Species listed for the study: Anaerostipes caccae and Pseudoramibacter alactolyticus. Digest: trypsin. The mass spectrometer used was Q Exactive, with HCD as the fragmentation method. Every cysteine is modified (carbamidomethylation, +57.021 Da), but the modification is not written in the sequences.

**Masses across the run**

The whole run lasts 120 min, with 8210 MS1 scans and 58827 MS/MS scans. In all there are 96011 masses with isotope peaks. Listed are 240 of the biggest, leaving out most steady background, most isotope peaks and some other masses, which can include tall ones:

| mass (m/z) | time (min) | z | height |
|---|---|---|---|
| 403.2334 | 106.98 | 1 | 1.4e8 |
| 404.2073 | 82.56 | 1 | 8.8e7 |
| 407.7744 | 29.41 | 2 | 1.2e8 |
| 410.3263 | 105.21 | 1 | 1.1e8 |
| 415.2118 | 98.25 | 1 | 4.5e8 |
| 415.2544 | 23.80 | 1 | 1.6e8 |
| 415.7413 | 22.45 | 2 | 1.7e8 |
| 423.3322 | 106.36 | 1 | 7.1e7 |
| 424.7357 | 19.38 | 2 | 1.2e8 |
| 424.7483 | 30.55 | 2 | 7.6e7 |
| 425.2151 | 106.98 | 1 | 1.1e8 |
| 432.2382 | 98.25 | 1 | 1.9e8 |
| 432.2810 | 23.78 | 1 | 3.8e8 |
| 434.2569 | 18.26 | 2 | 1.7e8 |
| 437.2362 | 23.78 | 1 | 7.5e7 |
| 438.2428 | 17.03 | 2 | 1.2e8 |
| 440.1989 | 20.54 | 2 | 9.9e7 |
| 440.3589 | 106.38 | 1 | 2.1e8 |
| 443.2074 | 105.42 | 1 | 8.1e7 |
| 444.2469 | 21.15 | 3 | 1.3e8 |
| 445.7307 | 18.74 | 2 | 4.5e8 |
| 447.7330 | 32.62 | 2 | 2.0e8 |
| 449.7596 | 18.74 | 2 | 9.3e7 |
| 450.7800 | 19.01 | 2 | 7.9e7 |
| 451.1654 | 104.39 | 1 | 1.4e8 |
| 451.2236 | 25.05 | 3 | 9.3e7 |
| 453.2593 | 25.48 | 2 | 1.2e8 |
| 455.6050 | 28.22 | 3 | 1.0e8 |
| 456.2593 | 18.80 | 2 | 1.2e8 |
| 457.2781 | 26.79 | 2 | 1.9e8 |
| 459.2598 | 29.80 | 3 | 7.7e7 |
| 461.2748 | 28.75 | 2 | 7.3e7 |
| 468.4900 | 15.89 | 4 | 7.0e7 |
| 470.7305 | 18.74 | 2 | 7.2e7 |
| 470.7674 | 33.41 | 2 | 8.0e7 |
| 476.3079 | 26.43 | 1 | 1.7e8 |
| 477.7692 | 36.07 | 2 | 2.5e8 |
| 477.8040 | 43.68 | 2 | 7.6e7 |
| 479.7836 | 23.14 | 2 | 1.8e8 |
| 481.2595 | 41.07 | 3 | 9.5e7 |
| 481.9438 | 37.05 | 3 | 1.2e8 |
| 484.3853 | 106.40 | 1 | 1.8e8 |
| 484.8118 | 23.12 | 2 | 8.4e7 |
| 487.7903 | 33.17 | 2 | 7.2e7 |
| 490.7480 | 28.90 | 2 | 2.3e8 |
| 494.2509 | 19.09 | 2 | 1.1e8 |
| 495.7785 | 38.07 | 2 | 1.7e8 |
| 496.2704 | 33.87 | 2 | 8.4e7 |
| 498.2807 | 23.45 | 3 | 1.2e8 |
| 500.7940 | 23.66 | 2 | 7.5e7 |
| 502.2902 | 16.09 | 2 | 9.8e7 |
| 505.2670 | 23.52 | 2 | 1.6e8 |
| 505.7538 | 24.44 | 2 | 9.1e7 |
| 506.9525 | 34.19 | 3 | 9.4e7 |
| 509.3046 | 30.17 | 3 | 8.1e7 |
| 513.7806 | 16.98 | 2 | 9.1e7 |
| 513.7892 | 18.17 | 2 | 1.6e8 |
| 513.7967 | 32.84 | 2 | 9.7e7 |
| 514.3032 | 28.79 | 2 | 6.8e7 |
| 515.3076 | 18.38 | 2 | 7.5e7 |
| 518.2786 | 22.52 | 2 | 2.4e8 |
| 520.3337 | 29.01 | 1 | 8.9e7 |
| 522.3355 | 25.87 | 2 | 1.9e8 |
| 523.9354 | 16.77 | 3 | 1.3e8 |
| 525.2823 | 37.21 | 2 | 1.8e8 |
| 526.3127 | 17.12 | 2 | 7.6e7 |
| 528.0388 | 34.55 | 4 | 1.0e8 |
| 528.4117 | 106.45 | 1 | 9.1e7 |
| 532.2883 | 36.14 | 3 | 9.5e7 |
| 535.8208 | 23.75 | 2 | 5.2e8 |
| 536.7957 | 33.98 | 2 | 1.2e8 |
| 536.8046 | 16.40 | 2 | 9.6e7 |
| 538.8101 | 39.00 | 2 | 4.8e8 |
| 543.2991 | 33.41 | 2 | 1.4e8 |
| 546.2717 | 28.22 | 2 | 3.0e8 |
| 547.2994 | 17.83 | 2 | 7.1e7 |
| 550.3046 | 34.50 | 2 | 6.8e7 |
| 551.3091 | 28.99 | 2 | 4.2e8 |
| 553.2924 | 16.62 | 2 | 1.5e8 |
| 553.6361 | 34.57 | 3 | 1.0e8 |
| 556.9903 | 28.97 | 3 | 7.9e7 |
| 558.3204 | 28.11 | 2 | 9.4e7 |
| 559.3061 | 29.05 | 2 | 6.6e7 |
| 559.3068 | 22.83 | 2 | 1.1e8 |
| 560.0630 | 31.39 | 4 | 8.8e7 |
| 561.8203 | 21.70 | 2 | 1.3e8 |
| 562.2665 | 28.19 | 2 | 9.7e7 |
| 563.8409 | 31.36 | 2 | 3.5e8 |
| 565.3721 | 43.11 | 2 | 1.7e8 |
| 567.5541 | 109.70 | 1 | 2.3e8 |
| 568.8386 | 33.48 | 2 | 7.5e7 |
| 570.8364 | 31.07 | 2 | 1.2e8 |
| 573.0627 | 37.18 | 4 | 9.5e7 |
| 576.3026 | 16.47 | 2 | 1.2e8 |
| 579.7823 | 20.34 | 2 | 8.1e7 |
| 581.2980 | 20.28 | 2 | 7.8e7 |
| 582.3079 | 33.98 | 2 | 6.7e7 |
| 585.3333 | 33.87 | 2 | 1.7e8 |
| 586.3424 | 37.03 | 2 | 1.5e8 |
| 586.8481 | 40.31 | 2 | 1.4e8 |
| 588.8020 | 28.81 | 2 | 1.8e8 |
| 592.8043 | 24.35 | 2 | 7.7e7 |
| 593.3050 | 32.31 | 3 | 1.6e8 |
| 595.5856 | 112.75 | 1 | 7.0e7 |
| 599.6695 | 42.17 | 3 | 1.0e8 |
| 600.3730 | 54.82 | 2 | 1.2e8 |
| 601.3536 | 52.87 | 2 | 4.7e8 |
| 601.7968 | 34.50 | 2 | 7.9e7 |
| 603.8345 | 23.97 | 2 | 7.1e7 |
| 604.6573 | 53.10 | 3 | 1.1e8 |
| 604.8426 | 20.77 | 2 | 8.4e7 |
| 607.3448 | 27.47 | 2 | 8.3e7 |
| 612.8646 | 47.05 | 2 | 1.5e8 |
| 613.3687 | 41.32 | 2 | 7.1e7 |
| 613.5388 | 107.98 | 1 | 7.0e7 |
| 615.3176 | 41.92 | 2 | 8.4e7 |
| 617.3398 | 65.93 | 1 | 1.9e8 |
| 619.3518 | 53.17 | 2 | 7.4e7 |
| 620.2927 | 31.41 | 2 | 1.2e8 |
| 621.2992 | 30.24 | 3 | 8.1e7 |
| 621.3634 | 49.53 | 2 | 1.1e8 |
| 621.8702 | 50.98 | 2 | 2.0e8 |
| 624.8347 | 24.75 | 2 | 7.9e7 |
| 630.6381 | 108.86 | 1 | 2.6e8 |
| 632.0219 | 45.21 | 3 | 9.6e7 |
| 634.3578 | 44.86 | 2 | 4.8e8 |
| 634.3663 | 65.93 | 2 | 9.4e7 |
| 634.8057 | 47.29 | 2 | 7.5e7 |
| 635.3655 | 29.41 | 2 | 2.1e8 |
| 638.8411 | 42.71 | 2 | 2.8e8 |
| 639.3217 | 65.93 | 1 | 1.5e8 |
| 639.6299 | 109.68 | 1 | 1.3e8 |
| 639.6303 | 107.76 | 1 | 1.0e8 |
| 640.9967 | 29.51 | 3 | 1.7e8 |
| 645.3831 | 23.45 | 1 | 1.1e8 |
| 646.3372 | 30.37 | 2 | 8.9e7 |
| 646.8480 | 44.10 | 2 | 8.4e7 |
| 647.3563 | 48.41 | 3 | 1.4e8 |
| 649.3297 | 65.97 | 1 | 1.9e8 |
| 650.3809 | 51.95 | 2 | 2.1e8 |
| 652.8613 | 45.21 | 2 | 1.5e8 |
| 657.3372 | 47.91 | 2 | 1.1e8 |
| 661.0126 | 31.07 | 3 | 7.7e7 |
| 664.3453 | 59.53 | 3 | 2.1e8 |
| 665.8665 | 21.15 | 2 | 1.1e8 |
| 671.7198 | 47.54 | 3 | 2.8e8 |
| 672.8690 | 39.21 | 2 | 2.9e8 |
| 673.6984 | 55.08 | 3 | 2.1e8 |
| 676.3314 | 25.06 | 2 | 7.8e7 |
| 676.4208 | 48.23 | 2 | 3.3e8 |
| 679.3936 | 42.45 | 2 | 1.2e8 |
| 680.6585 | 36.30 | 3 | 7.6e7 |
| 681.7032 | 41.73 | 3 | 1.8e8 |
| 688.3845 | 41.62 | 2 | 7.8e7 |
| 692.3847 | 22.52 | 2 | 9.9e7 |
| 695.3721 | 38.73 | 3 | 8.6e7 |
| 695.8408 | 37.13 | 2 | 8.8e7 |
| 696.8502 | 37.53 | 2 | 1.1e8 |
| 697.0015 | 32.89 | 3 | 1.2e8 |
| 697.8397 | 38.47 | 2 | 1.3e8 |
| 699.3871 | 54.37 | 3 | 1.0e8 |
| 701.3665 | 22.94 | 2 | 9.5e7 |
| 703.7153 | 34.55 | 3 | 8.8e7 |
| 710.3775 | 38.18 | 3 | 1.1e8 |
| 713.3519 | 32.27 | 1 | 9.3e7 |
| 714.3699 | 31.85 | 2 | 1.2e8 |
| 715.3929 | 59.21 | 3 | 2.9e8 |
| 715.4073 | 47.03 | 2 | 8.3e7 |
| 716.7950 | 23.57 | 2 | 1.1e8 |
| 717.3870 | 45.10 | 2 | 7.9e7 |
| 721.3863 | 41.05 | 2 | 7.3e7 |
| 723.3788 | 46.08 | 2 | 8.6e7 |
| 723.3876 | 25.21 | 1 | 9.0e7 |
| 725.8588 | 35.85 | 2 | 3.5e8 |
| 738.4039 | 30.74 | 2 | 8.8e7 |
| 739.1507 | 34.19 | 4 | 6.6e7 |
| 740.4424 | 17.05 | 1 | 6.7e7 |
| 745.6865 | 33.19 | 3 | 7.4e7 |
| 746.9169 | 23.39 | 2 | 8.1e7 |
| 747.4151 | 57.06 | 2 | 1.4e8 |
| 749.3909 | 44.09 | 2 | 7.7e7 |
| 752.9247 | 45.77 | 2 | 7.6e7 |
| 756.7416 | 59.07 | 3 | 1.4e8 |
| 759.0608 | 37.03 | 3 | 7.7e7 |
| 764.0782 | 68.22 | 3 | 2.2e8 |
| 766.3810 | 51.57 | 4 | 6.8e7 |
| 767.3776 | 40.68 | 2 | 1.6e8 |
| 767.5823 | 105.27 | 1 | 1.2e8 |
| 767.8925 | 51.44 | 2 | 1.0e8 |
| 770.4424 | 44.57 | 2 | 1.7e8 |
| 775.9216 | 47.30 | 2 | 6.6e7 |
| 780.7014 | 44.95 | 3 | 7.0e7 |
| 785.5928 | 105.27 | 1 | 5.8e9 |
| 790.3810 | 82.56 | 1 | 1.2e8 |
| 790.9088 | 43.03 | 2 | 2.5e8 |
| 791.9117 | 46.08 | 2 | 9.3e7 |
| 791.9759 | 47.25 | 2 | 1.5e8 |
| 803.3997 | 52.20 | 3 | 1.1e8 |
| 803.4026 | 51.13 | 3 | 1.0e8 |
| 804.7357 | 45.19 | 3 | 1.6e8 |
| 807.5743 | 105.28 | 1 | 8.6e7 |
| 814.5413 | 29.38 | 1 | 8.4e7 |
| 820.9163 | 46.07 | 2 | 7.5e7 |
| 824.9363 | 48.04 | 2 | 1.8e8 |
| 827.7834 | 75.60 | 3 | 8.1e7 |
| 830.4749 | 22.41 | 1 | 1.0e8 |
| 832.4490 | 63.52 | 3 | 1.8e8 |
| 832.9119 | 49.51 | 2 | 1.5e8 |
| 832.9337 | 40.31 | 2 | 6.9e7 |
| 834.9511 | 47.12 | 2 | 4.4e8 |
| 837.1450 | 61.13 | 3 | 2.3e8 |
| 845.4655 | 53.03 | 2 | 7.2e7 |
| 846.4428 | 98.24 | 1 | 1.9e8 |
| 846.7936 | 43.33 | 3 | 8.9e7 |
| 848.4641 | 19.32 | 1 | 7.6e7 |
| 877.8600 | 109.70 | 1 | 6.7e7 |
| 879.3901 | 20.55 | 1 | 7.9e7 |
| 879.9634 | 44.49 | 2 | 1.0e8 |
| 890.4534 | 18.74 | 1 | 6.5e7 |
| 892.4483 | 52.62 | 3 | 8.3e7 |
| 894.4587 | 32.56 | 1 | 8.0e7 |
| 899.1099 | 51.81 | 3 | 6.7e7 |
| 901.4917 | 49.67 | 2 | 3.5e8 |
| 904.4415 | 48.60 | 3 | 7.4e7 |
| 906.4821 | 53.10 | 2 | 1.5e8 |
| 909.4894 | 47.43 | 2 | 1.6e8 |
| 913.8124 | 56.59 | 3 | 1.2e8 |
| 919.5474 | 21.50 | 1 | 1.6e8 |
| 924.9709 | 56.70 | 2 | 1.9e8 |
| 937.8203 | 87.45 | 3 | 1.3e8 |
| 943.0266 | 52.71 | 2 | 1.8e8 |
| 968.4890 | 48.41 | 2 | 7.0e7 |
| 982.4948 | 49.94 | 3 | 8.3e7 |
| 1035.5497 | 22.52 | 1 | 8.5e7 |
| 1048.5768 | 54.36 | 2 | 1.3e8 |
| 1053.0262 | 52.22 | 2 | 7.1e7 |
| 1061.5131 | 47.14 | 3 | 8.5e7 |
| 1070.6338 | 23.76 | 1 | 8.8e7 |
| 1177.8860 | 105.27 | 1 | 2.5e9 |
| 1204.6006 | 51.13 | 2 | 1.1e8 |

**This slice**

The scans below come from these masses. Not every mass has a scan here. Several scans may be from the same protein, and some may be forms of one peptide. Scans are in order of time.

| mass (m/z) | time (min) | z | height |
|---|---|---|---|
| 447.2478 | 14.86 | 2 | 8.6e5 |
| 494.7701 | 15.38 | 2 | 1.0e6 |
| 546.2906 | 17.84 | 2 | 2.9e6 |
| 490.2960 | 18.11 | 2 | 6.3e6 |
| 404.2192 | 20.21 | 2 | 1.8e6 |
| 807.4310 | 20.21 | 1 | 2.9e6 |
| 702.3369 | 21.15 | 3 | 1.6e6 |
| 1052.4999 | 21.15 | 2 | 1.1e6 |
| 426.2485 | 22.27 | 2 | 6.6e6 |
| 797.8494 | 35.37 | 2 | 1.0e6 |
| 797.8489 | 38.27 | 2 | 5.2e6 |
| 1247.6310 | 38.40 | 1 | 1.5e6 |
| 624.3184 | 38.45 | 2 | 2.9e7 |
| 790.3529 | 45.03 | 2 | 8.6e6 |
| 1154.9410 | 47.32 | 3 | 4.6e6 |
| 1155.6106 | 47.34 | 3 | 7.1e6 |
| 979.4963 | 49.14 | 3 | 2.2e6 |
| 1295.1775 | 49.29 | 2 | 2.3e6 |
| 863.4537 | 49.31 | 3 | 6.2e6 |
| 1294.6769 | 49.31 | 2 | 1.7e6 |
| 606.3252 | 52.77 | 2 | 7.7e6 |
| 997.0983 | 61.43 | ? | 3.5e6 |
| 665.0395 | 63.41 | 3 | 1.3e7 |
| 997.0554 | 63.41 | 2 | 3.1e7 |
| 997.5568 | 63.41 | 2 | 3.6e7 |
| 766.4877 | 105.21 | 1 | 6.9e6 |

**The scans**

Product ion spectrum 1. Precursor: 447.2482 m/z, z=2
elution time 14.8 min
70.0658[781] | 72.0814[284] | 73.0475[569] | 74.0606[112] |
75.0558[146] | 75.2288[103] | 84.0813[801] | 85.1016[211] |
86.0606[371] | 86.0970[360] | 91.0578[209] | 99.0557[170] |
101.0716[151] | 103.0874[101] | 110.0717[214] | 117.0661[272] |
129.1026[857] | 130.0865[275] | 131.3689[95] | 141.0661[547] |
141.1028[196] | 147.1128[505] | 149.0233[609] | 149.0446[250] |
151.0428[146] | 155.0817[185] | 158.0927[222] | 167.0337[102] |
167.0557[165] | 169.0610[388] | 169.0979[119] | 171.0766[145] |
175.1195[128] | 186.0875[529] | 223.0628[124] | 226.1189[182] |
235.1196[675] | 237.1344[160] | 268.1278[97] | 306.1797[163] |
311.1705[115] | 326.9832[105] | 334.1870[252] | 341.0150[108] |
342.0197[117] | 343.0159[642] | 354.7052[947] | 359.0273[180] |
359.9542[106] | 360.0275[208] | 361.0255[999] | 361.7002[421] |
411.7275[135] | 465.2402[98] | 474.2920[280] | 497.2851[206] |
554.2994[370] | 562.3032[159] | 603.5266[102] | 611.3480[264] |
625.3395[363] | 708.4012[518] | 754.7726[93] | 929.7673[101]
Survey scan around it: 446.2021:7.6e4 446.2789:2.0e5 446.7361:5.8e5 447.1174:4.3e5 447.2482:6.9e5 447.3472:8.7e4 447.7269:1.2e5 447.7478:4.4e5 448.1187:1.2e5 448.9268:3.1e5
Proposed sequence: ANPHVLDK (80%)
Source protein: Ribosome-recycling factor (frr, B0MD60, Anaerostipes caccae), if the peptide is right
Annotated peaks:
147.11 y1
474.29 y4
611.35 y5
306.18 y5^2
708.40 y6
354.71 y6^2
411.73 y7^2
186.09 b2
129.10 y1-H2O
130.09 y1-NH3
169.06 b2-NH3
158.09 a2
334.19 int(PHV)
70.07 imm. P
72.08 imm. V
84.08 imm. K-NH3
86.10 imm. L/I
110.07 imm. H

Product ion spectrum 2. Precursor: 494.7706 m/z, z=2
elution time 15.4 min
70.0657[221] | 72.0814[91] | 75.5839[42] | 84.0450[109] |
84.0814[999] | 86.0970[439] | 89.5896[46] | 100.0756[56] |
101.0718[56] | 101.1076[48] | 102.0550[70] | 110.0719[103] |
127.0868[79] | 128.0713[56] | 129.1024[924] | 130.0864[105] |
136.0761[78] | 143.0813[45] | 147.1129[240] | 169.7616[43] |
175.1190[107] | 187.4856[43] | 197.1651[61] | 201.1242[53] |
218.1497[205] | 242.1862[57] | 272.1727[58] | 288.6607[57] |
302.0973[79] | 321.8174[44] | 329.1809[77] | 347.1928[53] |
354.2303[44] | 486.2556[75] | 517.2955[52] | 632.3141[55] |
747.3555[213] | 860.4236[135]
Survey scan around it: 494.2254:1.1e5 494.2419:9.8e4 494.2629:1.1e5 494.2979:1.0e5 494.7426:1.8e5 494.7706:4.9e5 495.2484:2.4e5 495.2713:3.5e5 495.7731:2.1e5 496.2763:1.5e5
Proposed sequence: KIDDAVEAK (99%)
Source protein: Ribosome-recycling factor (frr, B0MD60, Anaerostipes caccae)
Annotated peaks:
147.11 y1
218.15 y2
347.19 y3
517.30 y5
632.31 y6
747.36 y7
860.42 y8
242.19 b2
129.10 y1-H2O
130.09 y1-NH3
201.12 y2-NH3
329.18 y3-H2O
101.11 a1
486.26 p-NH3^2
302.10 int(DDA)
72.08 imm. V
84.05 imm. E-H2O
84.08 imm. K-NH3
86.10 imm. L/I
102.06 imm. E

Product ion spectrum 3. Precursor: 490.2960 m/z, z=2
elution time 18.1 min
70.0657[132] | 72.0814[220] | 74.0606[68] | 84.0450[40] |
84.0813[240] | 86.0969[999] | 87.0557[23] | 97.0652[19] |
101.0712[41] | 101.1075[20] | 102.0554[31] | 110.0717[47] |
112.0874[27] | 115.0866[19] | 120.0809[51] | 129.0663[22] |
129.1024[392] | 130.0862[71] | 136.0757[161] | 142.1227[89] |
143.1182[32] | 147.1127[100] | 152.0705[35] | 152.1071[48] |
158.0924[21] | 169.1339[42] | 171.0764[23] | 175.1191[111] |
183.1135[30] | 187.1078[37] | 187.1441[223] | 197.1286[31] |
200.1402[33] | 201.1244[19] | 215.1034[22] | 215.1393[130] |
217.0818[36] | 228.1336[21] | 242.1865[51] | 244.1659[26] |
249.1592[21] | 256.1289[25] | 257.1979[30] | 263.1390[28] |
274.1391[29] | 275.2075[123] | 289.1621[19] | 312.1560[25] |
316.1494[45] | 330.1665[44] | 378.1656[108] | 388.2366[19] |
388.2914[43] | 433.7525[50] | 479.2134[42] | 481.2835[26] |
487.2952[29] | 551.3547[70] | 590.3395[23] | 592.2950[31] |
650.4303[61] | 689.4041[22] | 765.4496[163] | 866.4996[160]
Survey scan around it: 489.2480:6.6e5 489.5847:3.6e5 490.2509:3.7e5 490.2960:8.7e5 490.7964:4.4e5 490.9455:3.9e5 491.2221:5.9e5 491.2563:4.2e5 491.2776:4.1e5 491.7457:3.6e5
Proposed sequence: LTDVYIKK (99%)
Source protein: Ribosome-recycling factor (frr, B0MD60, Anaerostipes caccae)
Annotated peaks:
147.11 y1
275.21 y2
388.29 y3
551.35 y4
765.45 y6
866.50 y7
433.75 y7^2
215.14 b2
330.17 b3
592.30 b5
129.10 y1-H2O
130.09 y1-NH3
257.20 y2-H2O
197.13 b2-H2O
312.16 b3-H2O
187.14 a2
187.11 int(DV-CO)
215.10 int(DV)
217.08 int(TD)
242.19 int(IK)
263.14 int(VY)
316.15 int(TDV)
378.17 int(DVY)
479.21 int(TDVY)
72.08 imm. V
74.06 imm. T
84.08 imm. K-NH3
86.10 imm. L/I
101.11 imm. K
136.08 imm. Y

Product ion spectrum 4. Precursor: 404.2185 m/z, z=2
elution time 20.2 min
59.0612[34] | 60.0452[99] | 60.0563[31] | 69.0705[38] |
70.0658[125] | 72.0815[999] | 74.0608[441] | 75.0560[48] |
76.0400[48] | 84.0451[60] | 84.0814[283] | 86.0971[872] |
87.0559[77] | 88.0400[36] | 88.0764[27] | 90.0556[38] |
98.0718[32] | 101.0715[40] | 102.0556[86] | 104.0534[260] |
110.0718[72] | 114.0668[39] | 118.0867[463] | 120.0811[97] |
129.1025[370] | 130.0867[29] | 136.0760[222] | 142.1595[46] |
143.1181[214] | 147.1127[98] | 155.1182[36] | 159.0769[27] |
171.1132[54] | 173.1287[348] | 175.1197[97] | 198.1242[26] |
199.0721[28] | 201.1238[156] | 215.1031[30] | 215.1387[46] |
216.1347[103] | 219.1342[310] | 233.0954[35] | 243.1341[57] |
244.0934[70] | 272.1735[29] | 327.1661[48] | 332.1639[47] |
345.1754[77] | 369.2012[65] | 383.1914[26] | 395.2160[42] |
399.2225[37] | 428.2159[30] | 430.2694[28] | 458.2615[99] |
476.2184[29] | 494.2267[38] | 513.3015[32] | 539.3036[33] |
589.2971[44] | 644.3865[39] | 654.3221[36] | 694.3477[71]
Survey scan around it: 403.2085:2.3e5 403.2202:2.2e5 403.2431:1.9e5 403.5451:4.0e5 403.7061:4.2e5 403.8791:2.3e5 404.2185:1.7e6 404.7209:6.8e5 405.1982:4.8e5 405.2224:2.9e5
Proposed sequence: SKEIMTV (95%)
Source protein: Ribosome-recycling factor (frr, B0MD60, Anaerostipes caccae)
Annotated peaks:
118.09 y1
219.13 y2
216.13 b2
345.18 b3
458.26 b4
589.30 b5
201.12 y2-H2O
332.16 y3-H2O
198.12 b2-H2O
327.17 b3-H2O
60.05 a1
430.27 a4
395.22 p-H2O^2
215.14 int(EI-CO)
233.10 int(MT)
243.13 int(EI)
72.08 imm. V
74.06 imm. T
84.05 imm. E-H2O
84.08 imm. K-NH3
86.10 imm. L/I
102.06 imm. E
104.05 imm. M

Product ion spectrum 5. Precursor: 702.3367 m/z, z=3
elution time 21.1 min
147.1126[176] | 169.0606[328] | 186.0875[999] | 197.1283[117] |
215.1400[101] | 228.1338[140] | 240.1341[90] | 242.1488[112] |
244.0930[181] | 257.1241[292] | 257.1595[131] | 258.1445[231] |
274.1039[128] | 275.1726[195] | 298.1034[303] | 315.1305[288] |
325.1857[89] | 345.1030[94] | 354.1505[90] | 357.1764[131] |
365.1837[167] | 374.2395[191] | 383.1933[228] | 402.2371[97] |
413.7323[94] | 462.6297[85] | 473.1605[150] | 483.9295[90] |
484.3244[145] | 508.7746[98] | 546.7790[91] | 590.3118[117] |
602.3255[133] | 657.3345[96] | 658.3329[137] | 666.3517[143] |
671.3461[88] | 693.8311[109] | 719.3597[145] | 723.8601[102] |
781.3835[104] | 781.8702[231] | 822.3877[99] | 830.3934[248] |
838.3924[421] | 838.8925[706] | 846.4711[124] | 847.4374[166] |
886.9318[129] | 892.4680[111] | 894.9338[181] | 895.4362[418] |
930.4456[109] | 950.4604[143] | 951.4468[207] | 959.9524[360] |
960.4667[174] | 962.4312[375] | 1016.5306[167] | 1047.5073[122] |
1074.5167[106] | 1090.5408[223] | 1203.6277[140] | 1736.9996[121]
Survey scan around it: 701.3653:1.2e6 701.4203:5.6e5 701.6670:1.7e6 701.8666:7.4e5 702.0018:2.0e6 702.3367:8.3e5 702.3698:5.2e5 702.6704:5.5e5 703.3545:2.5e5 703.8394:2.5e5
Proposed sequence: ANELNDDQLKDQESEVQK at M+2 (95%)
Source protein: Ribosome-recycling factor (frr, B0MD60, Anaerostipes caccae)
Annotated peaks:
147.11 y1
275.17 y2
374.24 y3
590.31 y5
719.36 y6
962.43 y8
1090.54 y9
1203.63 y10
602.33 y10^2
666.35 y11^2
723.86 y12^2
781.38 y13^2
838.39 y14^2
894.93 y15^2
186.09 b2
315.13 b3
257.16 y2-H2O
258.14 y2-NH3
830.39 y7-NH3
657.33 y11-H2O^2
950.46 y16-H2O^2
169.06 b2-NH3
298.10 b3-NH3
228.13 int(LN)
242.15 int(QL)
244.09 int(NE)
345.10 int(NDD)
357.18 int(NEL)
473.16 int(NDDQ)
838.89 y14^2 M+1
895.44 y15^2 M+1

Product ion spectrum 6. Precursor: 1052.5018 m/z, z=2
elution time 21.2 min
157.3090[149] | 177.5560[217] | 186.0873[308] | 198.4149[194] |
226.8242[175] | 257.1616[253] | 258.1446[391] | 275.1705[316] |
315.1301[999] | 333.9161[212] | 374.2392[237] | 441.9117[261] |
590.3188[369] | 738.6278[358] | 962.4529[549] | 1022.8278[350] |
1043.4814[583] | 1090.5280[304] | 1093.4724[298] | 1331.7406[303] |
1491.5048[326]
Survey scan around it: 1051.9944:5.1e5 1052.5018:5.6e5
Proposed sequence: ANELNDDQLKDQESEVQK at M+1 (90%)
Source protein: Ribosome-recycling factor (frr, B0MD60, Anaerostipes caccae)
Annotated peaks:
275.17 y2
374.24 y3
590.32 y5
962.45 y8
1090.53 y9
186.09 b2
315.13 b3
257.16 y2-H2O
258.14 y2-NH3
1043.48 p-NH3^2

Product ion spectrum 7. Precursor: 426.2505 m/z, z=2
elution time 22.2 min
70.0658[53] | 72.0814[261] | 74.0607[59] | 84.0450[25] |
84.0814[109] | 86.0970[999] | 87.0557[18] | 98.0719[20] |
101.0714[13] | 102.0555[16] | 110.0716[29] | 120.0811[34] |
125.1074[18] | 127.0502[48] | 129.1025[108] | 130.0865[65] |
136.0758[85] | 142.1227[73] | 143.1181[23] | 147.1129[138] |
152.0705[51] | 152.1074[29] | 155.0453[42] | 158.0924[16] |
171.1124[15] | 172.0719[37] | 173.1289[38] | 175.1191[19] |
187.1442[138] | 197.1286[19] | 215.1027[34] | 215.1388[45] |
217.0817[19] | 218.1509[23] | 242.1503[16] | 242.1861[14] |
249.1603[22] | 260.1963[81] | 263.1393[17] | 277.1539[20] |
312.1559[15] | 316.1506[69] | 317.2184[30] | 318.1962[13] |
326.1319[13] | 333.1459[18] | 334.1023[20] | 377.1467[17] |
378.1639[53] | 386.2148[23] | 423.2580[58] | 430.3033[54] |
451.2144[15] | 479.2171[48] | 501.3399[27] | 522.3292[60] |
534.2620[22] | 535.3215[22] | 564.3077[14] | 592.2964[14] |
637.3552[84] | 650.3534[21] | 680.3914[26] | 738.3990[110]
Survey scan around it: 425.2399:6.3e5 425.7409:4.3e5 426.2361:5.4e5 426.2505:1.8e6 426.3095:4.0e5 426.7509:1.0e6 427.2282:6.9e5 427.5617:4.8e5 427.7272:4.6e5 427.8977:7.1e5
Compared with scan 3, this peptide measures about 128.09 Da lighter. Recurring here: that scan's b2, b5 and y1. Moved by the same mass: that scan's y3 to 260.20 (y2 here), y4 to 423.26 (y3 here), y6 to 637.36 (y5 here), y7 to 738.40 (y6 here).
Proposed sequence: LTDVYIK (90%)
Source protein: Ribosome-recycling factor (frr, B0MD60, Anaerostipes caccae)
Annotated peaks:
147.11 y1
260.20 y2
423.26 y3
522.33 y4
637.36 y5
738.40 y6
215.14 b2
592.30 b5
129.10 y1-H2O
130.09 y1-NH3
242.19 y2-H2O
197.13 b2-H2O
312.16 b3-H2O
187.14 a2
215.10 int(DV)
217.08 int(TD)
249.16 int(YI-CO)
263.14 int(VY)
277.15 int(YI)
316.15 int(TDV)
378.16 int(DVY)
72.08 imm. V
74.06 imm. T
84.08 imm. K-NH3
86.10 imm. L/I
136.08 imm. Y

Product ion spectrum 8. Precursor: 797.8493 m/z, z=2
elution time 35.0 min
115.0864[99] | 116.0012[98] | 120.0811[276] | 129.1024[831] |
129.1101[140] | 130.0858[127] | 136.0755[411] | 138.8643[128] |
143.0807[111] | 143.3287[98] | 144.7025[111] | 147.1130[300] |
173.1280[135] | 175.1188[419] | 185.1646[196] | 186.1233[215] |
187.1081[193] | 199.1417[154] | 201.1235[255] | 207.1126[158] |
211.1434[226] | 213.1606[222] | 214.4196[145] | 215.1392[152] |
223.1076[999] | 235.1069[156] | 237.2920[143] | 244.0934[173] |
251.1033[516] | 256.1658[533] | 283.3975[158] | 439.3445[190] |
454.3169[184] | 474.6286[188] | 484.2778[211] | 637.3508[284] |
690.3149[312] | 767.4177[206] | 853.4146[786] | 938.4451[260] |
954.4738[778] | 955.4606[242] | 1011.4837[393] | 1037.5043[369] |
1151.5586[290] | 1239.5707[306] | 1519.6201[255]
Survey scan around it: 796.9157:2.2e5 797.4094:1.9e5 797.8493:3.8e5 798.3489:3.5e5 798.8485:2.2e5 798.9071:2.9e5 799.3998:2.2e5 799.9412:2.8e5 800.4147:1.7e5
Proposed sequence: SYENM(ox)TSEFMAIR (90%)
Source protein: Ribosome-recycling factor (frr, B0MD60, Anaerostipes caccae)
Annotated peaks:
175.12 y1
637.35 y5
954.47 y8
251.10 b2
1037.50 y9-CH4SO
1151.56 y10-CH4SO
223.11 a2
120.08 imm. F
136.08 imm. Y

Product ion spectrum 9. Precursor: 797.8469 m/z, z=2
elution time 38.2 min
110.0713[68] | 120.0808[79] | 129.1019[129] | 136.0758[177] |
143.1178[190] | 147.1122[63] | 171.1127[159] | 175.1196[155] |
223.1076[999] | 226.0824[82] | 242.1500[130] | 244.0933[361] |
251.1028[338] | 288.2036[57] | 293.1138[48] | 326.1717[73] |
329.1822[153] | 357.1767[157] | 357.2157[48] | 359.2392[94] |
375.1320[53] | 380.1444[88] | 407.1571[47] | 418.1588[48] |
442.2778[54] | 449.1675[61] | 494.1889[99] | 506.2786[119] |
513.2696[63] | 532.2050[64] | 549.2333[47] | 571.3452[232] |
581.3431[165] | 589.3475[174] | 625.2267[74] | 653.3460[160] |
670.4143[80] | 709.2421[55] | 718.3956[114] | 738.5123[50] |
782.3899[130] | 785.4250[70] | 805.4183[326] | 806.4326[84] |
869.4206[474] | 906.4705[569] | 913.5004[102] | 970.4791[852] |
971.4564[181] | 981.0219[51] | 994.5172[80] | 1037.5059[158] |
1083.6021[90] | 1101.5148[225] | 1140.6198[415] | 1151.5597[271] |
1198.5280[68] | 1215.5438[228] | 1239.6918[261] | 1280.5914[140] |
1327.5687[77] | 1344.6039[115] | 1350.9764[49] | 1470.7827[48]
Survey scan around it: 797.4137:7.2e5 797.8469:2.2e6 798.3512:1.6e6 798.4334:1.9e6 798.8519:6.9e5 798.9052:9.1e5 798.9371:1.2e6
Proposed sequence: SYENMTSEFM(ox)AIR (99%)
Source protein: Ribosome-recycling factor (frr, B0MD60, Anaerostipes caccae)
Annotated peaks:
175.12 y1
288.20 y2
359.24 y3
506.28 y4
653.35 y5
782.39 y6
869.42 y7
970.48 y8
1101.51 y9
1215.54 y10
1344.60 y11
251.10 b2
380.14 b3
494.19 b4
625.23 b5
442.28 y4-CH4SO
589.35 y5-CH4SO
805.42 y7-CH4SO
906.47 y8-CH4SO
1037.51 y9-CH4SO
1151.56 y10-CH4SO
1198.53 y10-NH3
1280.59 y11-CH4SO
1327.57 y11-NH3
709.24 b6-NH3
223.11 a2
293.11 int(YE)
375.13 int(ENM)
407.16 int(YEN)
449.17 int(MTSE)
120.08 imm. F
136.08 imm. Y
Apparently also in the isolation window: DAGIVGLGGAGFPTHVK (2+, m/z 798.43): y1 147.11, b3 244.09, b4 357.18, b6 513.27, y5 581.34, y11 1083.60, y12 1140.62, y13 1239.69

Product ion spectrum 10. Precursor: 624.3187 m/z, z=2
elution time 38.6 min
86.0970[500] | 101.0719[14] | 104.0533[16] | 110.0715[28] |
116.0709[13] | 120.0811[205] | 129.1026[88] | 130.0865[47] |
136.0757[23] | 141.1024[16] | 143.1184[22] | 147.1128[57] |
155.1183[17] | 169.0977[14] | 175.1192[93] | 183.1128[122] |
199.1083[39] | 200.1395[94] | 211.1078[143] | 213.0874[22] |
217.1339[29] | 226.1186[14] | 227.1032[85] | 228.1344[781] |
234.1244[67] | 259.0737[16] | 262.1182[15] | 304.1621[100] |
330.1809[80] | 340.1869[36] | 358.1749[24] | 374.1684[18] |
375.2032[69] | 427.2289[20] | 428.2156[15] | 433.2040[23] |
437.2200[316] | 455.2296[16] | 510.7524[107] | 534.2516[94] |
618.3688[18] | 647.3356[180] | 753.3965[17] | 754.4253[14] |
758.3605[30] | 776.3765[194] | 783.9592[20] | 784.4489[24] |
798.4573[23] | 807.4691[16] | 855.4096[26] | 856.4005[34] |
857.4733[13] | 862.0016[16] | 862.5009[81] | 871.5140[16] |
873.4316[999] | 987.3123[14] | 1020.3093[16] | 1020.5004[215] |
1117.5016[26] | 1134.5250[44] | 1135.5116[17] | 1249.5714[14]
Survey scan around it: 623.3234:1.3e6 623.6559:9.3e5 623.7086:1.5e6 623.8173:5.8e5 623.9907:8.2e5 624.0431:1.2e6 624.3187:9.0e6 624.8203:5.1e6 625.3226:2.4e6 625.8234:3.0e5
Proposed sequence: LNFPELTEER (99%)
Source protein: Ribosome-recycling factor (frr, B0MD60, Anaerostipes caccae)
Annotated peaks:
175.12 y1
304.16 y2
433.20 y3
534.25 y4
647.34 y5
776.38 y6
873.43 y7
437.22 y7^2
1020.50 y8
510.75 y8^2
228.13 b2
375.20 b3
856.40 y7-NH3
428.22 y7-H2O^2
211.11 b2-NH3
358.17 b3-NH3
455.23 b4-NH3
200.14 a2
199.11 int(PE-CO)
227.10 int(PE)
234.12 int(NF-CO)
262.12 int(NF)
340.19 int(PEL)
374.17 int(FPE)
86.10 imm. L/I
120.08 imm. F

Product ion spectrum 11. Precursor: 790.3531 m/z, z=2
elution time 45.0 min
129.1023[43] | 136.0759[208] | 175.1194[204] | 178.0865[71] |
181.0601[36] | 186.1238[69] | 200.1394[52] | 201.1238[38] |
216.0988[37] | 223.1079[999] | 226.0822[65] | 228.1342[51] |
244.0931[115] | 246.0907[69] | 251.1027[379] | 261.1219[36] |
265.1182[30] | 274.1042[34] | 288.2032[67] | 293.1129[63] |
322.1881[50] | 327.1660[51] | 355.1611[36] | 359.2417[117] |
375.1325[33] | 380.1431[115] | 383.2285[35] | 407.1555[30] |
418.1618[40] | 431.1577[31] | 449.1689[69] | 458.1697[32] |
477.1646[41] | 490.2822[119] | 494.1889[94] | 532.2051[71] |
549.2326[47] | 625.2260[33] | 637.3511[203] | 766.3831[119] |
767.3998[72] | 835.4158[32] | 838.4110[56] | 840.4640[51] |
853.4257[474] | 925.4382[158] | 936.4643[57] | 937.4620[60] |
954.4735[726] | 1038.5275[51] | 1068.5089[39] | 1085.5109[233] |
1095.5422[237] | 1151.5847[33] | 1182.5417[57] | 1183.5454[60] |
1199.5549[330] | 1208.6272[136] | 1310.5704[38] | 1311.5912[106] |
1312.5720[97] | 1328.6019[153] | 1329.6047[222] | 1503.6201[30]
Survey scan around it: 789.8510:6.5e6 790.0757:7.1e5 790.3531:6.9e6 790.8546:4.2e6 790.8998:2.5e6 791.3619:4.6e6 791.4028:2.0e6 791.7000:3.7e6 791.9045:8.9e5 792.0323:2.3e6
Proposed sequence: SYENMTSEFMAIR at M+1 (99%)
Source protein: Ribosome-recycling factor (frr, B0MD60, Anaerostipes caccae)
Annotated peaks:
175.12 y1
288.20 y2
359.24 y3
490.28 y4
637.35 y5
853.43 y7
954.47 y8
1085.51 y9
1199.55 y10
1328.60 y11
251.10 b2
380.14 b3
494.19 b4
625.23 b5
835.42 y7-H2O
936.46 y8-H2O
1182.54 y10-NH3
477.16 b4-NH3
223.11 a2
216.10 int(EN-CO)
226.08 int(EN-H2O)
244.09 int(EN)
246.09 int(NM)
265.12 int(YE-CO)
293.11 int(YE)
375.13 int(ENM)
407.16 int(YEN)
449.17 int(MTSE)
136.08 imm. Y
937.46 y8-H2O M+1
1183.55 y10-NH3 M+1
1329.60 y11 M+1

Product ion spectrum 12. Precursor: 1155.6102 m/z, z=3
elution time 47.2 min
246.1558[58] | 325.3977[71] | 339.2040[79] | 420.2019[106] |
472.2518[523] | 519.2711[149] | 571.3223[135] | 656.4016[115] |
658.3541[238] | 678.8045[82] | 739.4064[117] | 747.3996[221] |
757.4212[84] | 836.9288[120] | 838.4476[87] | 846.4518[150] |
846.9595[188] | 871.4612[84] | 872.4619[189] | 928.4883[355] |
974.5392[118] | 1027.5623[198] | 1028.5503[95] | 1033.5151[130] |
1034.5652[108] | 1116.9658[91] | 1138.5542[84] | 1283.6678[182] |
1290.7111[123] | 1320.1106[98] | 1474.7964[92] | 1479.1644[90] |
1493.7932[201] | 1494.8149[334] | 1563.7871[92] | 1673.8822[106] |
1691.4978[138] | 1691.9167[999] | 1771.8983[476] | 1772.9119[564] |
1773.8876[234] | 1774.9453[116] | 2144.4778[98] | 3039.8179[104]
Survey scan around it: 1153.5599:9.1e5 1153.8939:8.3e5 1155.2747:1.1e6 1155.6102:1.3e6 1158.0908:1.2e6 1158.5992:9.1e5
Proposed sequence: ANPHVLDKVTVDYYGVPTPIQQVGNVSVPEAR at M+2 (90%)
Source protein: Ribosome-recycling factor (frr, B0MD60, Anaerostipes caccae)
Annotated peaks:
246.16 y2
472.25 y4
571.32 y5
658.35 y6
757.42 y7
871.46 y8
928.49 y9
1027.56 y10
1283.67 y12
1493.79 y14
747.40 y14^2
1691.92 y16
846.45 y16^2
420.20 b4
519.27 b5
974.54 b9
836.93 b15^2
1771.90 b16
739.41 y7-H2O
1673.88 y16-H2O
339.20 int(PIQ)
846.96 y16^2 M+1
872.46 y8 M+1
1772.91 b16 M+1

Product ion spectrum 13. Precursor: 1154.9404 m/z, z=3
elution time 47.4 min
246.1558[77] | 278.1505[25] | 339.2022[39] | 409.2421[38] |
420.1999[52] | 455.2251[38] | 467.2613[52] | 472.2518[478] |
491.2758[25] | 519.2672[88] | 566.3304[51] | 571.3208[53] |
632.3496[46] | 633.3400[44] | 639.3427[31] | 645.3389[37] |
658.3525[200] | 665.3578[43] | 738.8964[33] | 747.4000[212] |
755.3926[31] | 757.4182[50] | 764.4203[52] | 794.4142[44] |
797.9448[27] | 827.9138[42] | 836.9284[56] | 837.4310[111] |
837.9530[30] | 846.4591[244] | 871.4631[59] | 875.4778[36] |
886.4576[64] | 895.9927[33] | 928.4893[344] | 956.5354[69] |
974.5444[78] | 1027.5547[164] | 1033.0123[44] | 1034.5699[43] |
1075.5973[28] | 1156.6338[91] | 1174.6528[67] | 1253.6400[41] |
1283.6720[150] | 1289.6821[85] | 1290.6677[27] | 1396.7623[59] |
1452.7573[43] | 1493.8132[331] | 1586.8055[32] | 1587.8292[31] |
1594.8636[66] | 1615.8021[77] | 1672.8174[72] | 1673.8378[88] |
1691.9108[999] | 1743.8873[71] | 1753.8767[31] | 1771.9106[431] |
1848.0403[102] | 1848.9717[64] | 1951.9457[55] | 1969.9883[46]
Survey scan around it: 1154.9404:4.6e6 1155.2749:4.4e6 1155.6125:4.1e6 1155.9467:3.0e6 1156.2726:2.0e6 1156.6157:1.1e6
Proposed sequence: ANPHVLDKVTVDYYGVPTPIQQVGNVSVPEAR (99%)
Source protein: Ribosome-recycling factor (frr, B0MD60, Anaerostipes caccae)
Annotated peaks:
246.16 y2
472.25 y4
571.32 y5
658.35 y6
757.42 y7
871.46 y8
928.49 y9
1027.55 y10
1283.67 y12
1396.76 y13
1493.81 y14
747.40 y14^2
1594.86 y15
797.94 y15^2
1691.91 y16
846.46 y16^2
895.99 y17^2
420.20 b4
519.27 b5
632.35 b6
875.48 b8
974.54 b9
1075.60 b10
1174.65 b11
1289.68 b12
645.34 b12^2
1452.76 b13
1615.80 b14
1672.82 b15
836.93 b15^2
1771.91 b16
886.46 b16^2
1969.99 b18
455.23 y4-NH3
633.34 y12-H2O^2
738.90 y14-NH3^2
837.95 y16-NH3^2
956.54 b9-H2O
1156.63 b11-H2O
827.91 b15-H2O^2
1753.88 b16-H2O
491.28 a5
1587.83 a14
339.20 int(PIQ)
409.24 int(PTPI)
467.26 int(PIQQ)
566.33 int(PIQQV)
665.36 int(PTPIQQ)
837.43 b15^2 M+1

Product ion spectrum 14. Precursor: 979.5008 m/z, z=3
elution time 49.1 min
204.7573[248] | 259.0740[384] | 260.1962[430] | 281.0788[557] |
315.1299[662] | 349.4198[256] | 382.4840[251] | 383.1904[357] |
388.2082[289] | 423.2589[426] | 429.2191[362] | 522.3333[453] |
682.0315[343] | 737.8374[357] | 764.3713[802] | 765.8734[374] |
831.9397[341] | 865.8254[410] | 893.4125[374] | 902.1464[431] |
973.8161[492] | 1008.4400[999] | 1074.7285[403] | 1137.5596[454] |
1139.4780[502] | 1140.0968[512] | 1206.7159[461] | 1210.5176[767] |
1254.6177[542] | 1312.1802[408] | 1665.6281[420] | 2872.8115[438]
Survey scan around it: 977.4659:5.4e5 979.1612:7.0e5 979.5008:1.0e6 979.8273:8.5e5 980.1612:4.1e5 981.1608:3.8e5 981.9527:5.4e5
Proposed sequence: ANELNDDQLKDQESEVQKLTDVYIK at M+1 (90%)
Source protein: Ribosome-recycling factor (frr, B0MD60, Anaerostipes caccae)
Annotated peaks:
260.20 y2
423.26 y3
522.33 y4
1206.72 y10
1140.10 y19^2
1254.62 y21^2
315.13 b3
831.94 y14-NH3^2

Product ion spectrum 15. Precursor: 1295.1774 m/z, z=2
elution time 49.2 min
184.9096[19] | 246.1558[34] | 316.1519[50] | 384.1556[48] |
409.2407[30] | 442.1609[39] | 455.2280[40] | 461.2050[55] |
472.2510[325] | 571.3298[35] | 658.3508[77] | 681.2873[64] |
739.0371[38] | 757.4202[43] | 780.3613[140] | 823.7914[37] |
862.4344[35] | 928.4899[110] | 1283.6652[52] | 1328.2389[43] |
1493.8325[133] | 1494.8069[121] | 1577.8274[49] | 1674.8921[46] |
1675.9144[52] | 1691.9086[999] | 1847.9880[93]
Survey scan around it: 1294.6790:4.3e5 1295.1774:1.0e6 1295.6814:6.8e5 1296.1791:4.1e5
Proposed sequence: VTVDYYGVPTPIQQVGNVSVPEAR at M+1 (90%)
Source protein: Ribosome-recycling factor (frr, B0MD60, Anaerostipes caccae)
Annotated peaks:
246.16 y2
472.25 y4
658.35 y6
757.42 y7
928.49 y9
1283.67 y12
1691.91 y16
1847.99 y18
455.23 y4-NH3
1577.83 y15-NH3
1674.89 y16-NH3
780.36 b7-H2O
316.15 int(TVD)
384.16 int(YYG)
442.16 int(DYY)

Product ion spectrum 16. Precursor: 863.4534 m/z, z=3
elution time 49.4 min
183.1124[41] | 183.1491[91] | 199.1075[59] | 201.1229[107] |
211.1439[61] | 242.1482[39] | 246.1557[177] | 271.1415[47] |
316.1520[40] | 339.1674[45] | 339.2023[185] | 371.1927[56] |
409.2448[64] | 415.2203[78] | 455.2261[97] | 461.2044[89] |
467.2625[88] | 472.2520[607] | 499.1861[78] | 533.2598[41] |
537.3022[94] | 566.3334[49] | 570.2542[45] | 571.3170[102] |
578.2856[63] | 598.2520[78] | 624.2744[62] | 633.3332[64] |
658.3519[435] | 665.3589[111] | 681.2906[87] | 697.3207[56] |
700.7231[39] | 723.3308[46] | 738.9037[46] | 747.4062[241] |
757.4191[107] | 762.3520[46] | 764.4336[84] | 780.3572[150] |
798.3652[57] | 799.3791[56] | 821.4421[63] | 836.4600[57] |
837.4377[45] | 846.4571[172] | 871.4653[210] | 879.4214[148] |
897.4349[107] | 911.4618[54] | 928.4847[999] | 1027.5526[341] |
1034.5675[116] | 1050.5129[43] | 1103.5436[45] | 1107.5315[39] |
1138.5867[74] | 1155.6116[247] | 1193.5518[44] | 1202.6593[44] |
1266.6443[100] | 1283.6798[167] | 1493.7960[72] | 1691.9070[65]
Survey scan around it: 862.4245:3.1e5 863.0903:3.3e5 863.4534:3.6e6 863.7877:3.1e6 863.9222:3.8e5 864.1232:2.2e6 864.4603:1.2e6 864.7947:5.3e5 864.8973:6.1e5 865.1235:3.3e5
Relative to scan 13, this peptide measures about 874.46 Da lighter. Shared peaks include that scan's y8, y9, y10, y12, y14, y14^2, y16 and y16^2. Moved by the same mass: scan 13's b12 to 415.22 (b4 here), b13 to 578.29 (b5 here), b15 to 798.37 (b7 here), b16 to 897.43 (b8 here).
Proposed sequence: VTVDYYGVPTPIQQVGNVSVPEAR (99%)
Source protein: Ribosome-recycling factor (frr, B0MD60, Anaerostipes caccae)
Annotated peaks:
246.16 y2
472.25 y4
571.32 y5
658.35 y6
757.42 y7
871.47 y8
928.48 y9
1027.55 y10
1155.61 y11
1283.68 y12
1493.80 y14
747.41 y14^2
1691.91 y16
846.46 y16^2
201.12 b2
415.22 b4
578.29 b5
798.37 b7
897.43 b8
455.23 y4-NH3
911.46 y9-NH3
1138.59 y11-NH3
1266.64 y12-NH3
633.33 y12-H2O^2
183.11 b2-H2O
723.33 b6-H2O
780.36 b7-H2O
879.42 b8-H2O
183.15 int(PI-CO)
199.11 int(PT)
211.14 int(PI)
242.15 int(IQ)
271.14 int(VGN)
316.15 int(TVD)
339.20 int(PIQ)
409.24 int(PTPI)
467.26 int(PIQQ)
499.19 int(DYYG)
537.30 int(PTPIQ)
566.33 int(PIQQV)
665.36 int(PTPIQQ)

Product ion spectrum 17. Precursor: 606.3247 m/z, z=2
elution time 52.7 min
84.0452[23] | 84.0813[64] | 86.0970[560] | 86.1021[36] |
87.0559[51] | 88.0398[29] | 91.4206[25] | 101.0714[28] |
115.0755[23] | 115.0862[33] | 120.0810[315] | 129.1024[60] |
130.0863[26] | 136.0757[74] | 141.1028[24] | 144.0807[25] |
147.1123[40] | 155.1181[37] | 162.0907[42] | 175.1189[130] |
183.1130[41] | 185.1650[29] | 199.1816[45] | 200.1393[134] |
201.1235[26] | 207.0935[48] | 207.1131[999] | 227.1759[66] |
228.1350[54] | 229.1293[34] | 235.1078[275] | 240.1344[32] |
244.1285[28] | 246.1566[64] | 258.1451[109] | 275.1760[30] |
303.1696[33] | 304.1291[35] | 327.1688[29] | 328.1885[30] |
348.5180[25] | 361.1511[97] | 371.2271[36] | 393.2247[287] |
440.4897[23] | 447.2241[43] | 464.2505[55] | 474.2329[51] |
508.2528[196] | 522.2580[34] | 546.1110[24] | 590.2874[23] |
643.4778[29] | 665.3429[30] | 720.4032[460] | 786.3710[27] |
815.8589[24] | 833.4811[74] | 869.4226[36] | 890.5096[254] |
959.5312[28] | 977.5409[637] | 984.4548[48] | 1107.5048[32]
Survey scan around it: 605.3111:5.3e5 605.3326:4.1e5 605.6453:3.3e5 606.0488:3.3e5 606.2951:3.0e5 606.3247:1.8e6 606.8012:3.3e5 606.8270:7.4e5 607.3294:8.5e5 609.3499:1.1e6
Proposed sequence: SFSGLLVDFAR (99%)
Source protein: Phosphopantetheine adenylyltransferase (coaD, B0M9X5, Anaerostipes caccae)
Annotated peaks:
175.12 y1
246.16 y2
393.22 y3
508.25 y4
720.40 y6
833.48 y7
890.51 y8
977.54 y9
235.11 b2
229.13 y2-NH3
590.29 y5-NH3
959.53 y9-H2O
304.13 b3-H2O
361.15 b4-H2O
474.23 b5-H2O
207.11 a2
199.18 int(LL-CO)
227.18 int(LL)
240.13 int(SGL-H2O)
258.15 int(SGL)
328.19 int(LVD)
371.23 int(SGLL)
86.10 imm. L/I
88.04 imm. D
120.08 imm. F

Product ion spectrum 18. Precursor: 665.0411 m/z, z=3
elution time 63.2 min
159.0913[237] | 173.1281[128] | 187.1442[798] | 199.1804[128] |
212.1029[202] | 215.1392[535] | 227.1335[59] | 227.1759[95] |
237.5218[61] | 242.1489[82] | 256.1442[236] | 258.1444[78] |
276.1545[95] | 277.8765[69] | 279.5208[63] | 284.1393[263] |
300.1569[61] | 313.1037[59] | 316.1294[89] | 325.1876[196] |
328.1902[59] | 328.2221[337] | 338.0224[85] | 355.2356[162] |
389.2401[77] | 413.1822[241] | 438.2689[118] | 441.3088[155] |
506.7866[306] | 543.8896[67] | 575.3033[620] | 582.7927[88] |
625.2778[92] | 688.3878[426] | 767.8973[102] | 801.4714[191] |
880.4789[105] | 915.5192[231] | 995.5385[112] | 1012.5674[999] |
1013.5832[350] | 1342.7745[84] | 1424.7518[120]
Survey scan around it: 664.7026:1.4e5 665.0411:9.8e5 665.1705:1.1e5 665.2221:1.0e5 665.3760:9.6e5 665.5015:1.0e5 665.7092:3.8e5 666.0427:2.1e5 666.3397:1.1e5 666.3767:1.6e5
Proposed sequence: TILIQPWEPNLLGEIEK (99%)
Source protein: Ribosome-recycling factor (frr, B0MD60, Anaerostipes caccae)
Annotated peaks:
276.15 y2
389.24 y3
575.30 y5
688.39 y6
801.47 y7
915.52 y8
1012.57 y9
506.79 y9^2
1424.75 y12
215.14 b2
328.22 b3
441.31 b4
258.14 y2-H2O
995.54 y9-NH3
767.90 y13-H2O^2
187.14 a2
199.18 int(IL-CO)
212.10 int(PN)
227.18 int(IL)
242.15 int(IQ)
256.14 int(PW-CO)
284.14 int(PW)
300.16 int(LGE)
316.13 int(WE)
325.19 int(PNL)
355.24 int(LIQ)
413.18 int(PWE)
438.27 int(PNLL)
159.09 imm. W

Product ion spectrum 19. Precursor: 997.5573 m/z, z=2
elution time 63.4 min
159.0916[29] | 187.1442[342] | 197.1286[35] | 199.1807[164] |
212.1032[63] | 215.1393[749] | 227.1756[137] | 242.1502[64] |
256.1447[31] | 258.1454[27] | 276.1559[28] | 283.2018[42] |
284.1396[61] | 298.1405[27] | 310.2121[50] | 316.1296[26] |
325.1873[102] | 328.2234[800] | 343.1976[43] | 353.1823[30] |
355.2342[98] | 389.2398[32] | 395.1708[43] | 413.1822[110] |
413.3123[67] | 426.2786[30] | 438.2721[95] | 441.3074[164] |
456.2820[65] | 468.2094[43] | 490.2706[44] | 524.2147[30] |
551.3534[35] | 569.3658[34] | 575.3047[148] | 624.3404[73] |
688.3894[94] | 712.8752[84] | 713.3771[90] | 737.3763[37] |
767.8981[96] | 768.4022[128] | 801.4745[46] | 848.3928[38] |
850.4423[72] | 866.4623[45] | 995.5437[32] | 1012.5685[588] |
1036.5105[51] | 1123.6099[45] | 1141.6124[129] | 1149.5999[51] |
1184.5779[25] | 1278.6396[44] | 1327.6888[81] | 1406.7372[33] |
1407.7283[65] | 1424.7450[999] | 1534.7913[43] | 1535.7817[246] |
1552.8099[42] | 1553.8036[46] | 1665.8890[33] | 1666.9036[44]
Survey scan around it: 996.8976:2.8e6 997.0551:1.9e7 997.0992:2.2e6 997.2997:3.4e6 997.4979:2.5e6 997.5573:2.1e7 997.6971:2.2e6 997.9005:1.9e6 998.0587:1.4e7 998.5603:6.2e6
Proposed sequence: TILIQPWEPNLLGEIEK at M+1 (99%)
Source protein: Ribosome-recycling factor (frr, B0MD60, Anaerostipes caccae)
Annotated peaks:
276.16 y2
389.24 y3
575.30 y5
688.39 y6
801.47 y7
1012.57 y9
1141.61 y10
1327.69 y11
1424.75 y12
712.88 y12^2
1552.81 y13
1665.89 y14
215.14 b2
328.22 b3
441.31 b4
569.37 b5
258.15 y2-H2O
995.54 y9-NH3
1123.61 y10-H2O
1406.74 y12-H2O
1407.73 y12-NH3
1534.79 y13-H2O
1535.78 y13-NH3
767.90 y13-H2O^2
197.13 b2-H2O
310.21 b3-H2O
551.35 b5-H2O
187.14 a2
413.31 a4
199.18 int(IL-CO)
212.10 int(PN)
227.18 int(IL)
242.15 int(IQ)
256.14 int(PW-CO)
284.14 int(PW)
316.13 int(WE)
325.19 int(PNL)
355.23 int(LIQ)
395.17 int(PWE-H2O)
413.18 int(PWE)
438.27 int(PNLL)
624.34 int(PNLLGE)
159.09 imm. W
713.38 y12^2 M+1
768.40 y13-H2O^2 M+1
1553.80 y13 M+1
1666.90 y14 M+1

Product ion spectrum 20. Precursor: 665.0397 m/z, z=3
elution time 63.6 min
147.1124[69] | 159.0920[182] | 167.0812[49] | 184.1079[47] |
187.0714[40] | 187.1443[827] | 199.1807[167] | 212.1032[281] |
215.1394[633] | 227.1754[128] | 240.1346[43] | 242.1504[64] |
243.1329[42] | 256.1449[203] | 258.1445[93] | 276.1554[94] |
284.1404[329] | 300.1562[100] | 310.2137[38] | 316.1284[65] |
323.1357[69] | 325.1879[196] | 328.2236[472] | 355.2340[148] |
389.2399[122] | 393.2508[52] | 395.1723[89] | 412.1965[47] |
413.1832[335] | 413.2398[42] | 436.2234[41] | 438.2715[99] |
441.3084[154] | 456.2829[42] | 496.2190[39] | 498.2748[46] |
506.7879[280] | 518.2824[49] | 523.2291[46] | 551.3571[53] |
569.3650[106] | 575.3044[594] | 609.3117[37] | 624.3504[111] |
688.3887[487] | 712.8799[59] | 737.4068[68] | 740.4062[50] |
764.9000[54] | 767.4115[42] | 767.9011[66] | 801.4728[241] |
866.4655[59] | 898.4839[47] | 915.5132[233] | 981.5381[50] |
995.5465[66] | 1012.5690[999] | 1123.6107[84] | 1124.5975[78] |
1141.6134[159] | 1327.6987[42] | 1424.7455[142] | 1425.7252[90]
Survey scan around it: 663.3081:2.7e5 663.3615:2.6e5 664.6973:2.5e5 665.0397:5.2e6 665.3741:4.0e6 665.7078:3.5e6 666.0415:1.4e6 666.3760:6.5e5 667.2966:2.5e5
Same precursor as scan 18 and at about the same time. The peaks in common include that scan's y3, y5, y6, y7, y8, y9, y9^2 and y12.
Proposed sequence: TILIQPWEPNLLGEIEK (99%)
Source protein: Ribosome-recycling factor (frr, B0MD60, Anaerostipes caccae)
Annotated peaks:
147.11 y1
276.16 y2
389.24 y3
518.28 y4
575.30 y5
688.39 y6
801.47 y7
915.51 y8
1012.57 y9
506.79 y9^2
1141.61 y10
1327.70 y11
1424.75 y12
712.88 y12^2
215.14 b2
328.22 b3
441.31 b4
569.37 b5
981.54 b8
258.14 y2-H2O
898.48 y8-NH3
995.55 y9-NH3
498.27 y9-NH3^2
1123.61 y10-H2O
767.90 y13-H2O^2
310.21 b3-H2O
551.36 b5-H2O
187.14 a2
184.11 int(PN-CO)
187.07 int(GE)
199.18 int(IL-CO)
212.10 int(PN)
227.18 int(IL)
242.15 int(IQ)
243.13 int(EI)
256.14 int(PW-CO)
284.14 int(PW)
300.16 int(LGE)
316.13 int(WE)
325.19 int(PNL)
355.23 int(LIQ)
395.17 int(PWE-H2O)
412.20 int(QPW)
413.18 int(PWE)
413.24 int(LLGE)
438.27 int(PNLL)
159.09 imm. W

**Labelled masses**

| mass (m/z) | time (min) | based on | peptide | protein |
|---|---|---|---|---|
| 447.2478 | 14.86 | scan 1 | ANPHVLDK (uncertain) | frr, if the peptide is right |
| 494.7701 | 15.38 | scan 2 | KIDDAVEAK | frr |
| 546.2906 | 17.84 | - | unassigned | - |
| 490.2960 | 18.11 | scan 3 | LTDVYIKK | frr |
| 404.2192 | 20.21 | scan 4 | SKEIMTV | frr |
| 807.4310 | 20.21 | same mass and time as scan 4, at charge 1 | SKEIMTV | frr |
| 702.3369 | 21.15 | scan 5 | ANELNDDQLKDQESEVQK at M+2 | frr |
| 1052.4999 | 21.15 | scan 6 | ANELNDDQLKDQESEVQK at M+1 | frr |
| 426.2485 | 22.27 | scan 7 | LTDVYIK | frr |
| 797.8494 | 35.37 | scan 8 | SYENM(ox)TSEFMAIR | frr |
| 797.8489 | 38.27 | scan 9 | SYENMTSEFM(ox)AIR | frr |
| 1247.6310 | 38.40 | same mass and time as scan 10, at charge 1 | LNFPELTEER | frr |
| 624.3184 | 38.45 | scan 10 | LNFPELTEER | frr |
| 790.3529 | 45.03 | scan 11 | SYENMTSEFMAIR at M+1 | frr |
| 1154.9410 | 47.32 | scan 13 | ANPHVLDKVTVDYYGVPTPIQQVGNVSVPEAR | frr |
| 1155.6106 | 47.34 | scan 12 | ANPHVLDKVTVDYYGVPTPIQQVGNVSVPEAR at M+2 | frr |
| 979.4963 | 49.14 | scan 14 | ANELNDDQLKDQESEVQKLTDVYIK at M+1 | frr |
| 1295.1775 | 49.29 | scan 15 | VTVDYYGVPTPIQQVGNVSVPEAR at M+1 | frr |
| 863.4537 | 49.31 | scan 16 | VTVDYYGVPTPIQQVGNVSVPEAR | frr |
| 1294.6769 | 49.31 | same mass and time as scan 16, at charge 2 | VTVDYYGVPTPIQQVGNVSVPEAR | frr |
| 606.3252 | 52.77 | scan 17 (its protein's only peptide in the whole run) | SFSGLLVDFAR | coaD (rests on one peptide) |
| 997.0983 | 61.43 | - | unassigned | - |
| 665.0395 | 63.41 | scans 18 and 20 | TILIQPWEPNLLGEIEK | frr |
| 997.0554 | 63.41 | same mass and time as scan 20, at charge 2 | TILIQPWEPNLLGEIEK | frr |
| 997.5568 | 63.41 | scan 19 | TILIQPWEPNLLGEIEK at M+1 | frr |
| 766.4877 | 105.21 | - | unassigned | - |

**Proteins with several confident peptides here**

- Scans 2, 3, 4, 5, 6, 7, 8, 9, 10, 11, 12, 13, 14, 15, 16, 18, 19 and 20: 11 peptides of Ribosome-recycling factor (frr, B0MD60, Anaerostipes caccae). These scans cover residues 12-24, 28-76, 96-105 and 141-181 of its 181 residues. Scan 1 may belong here too.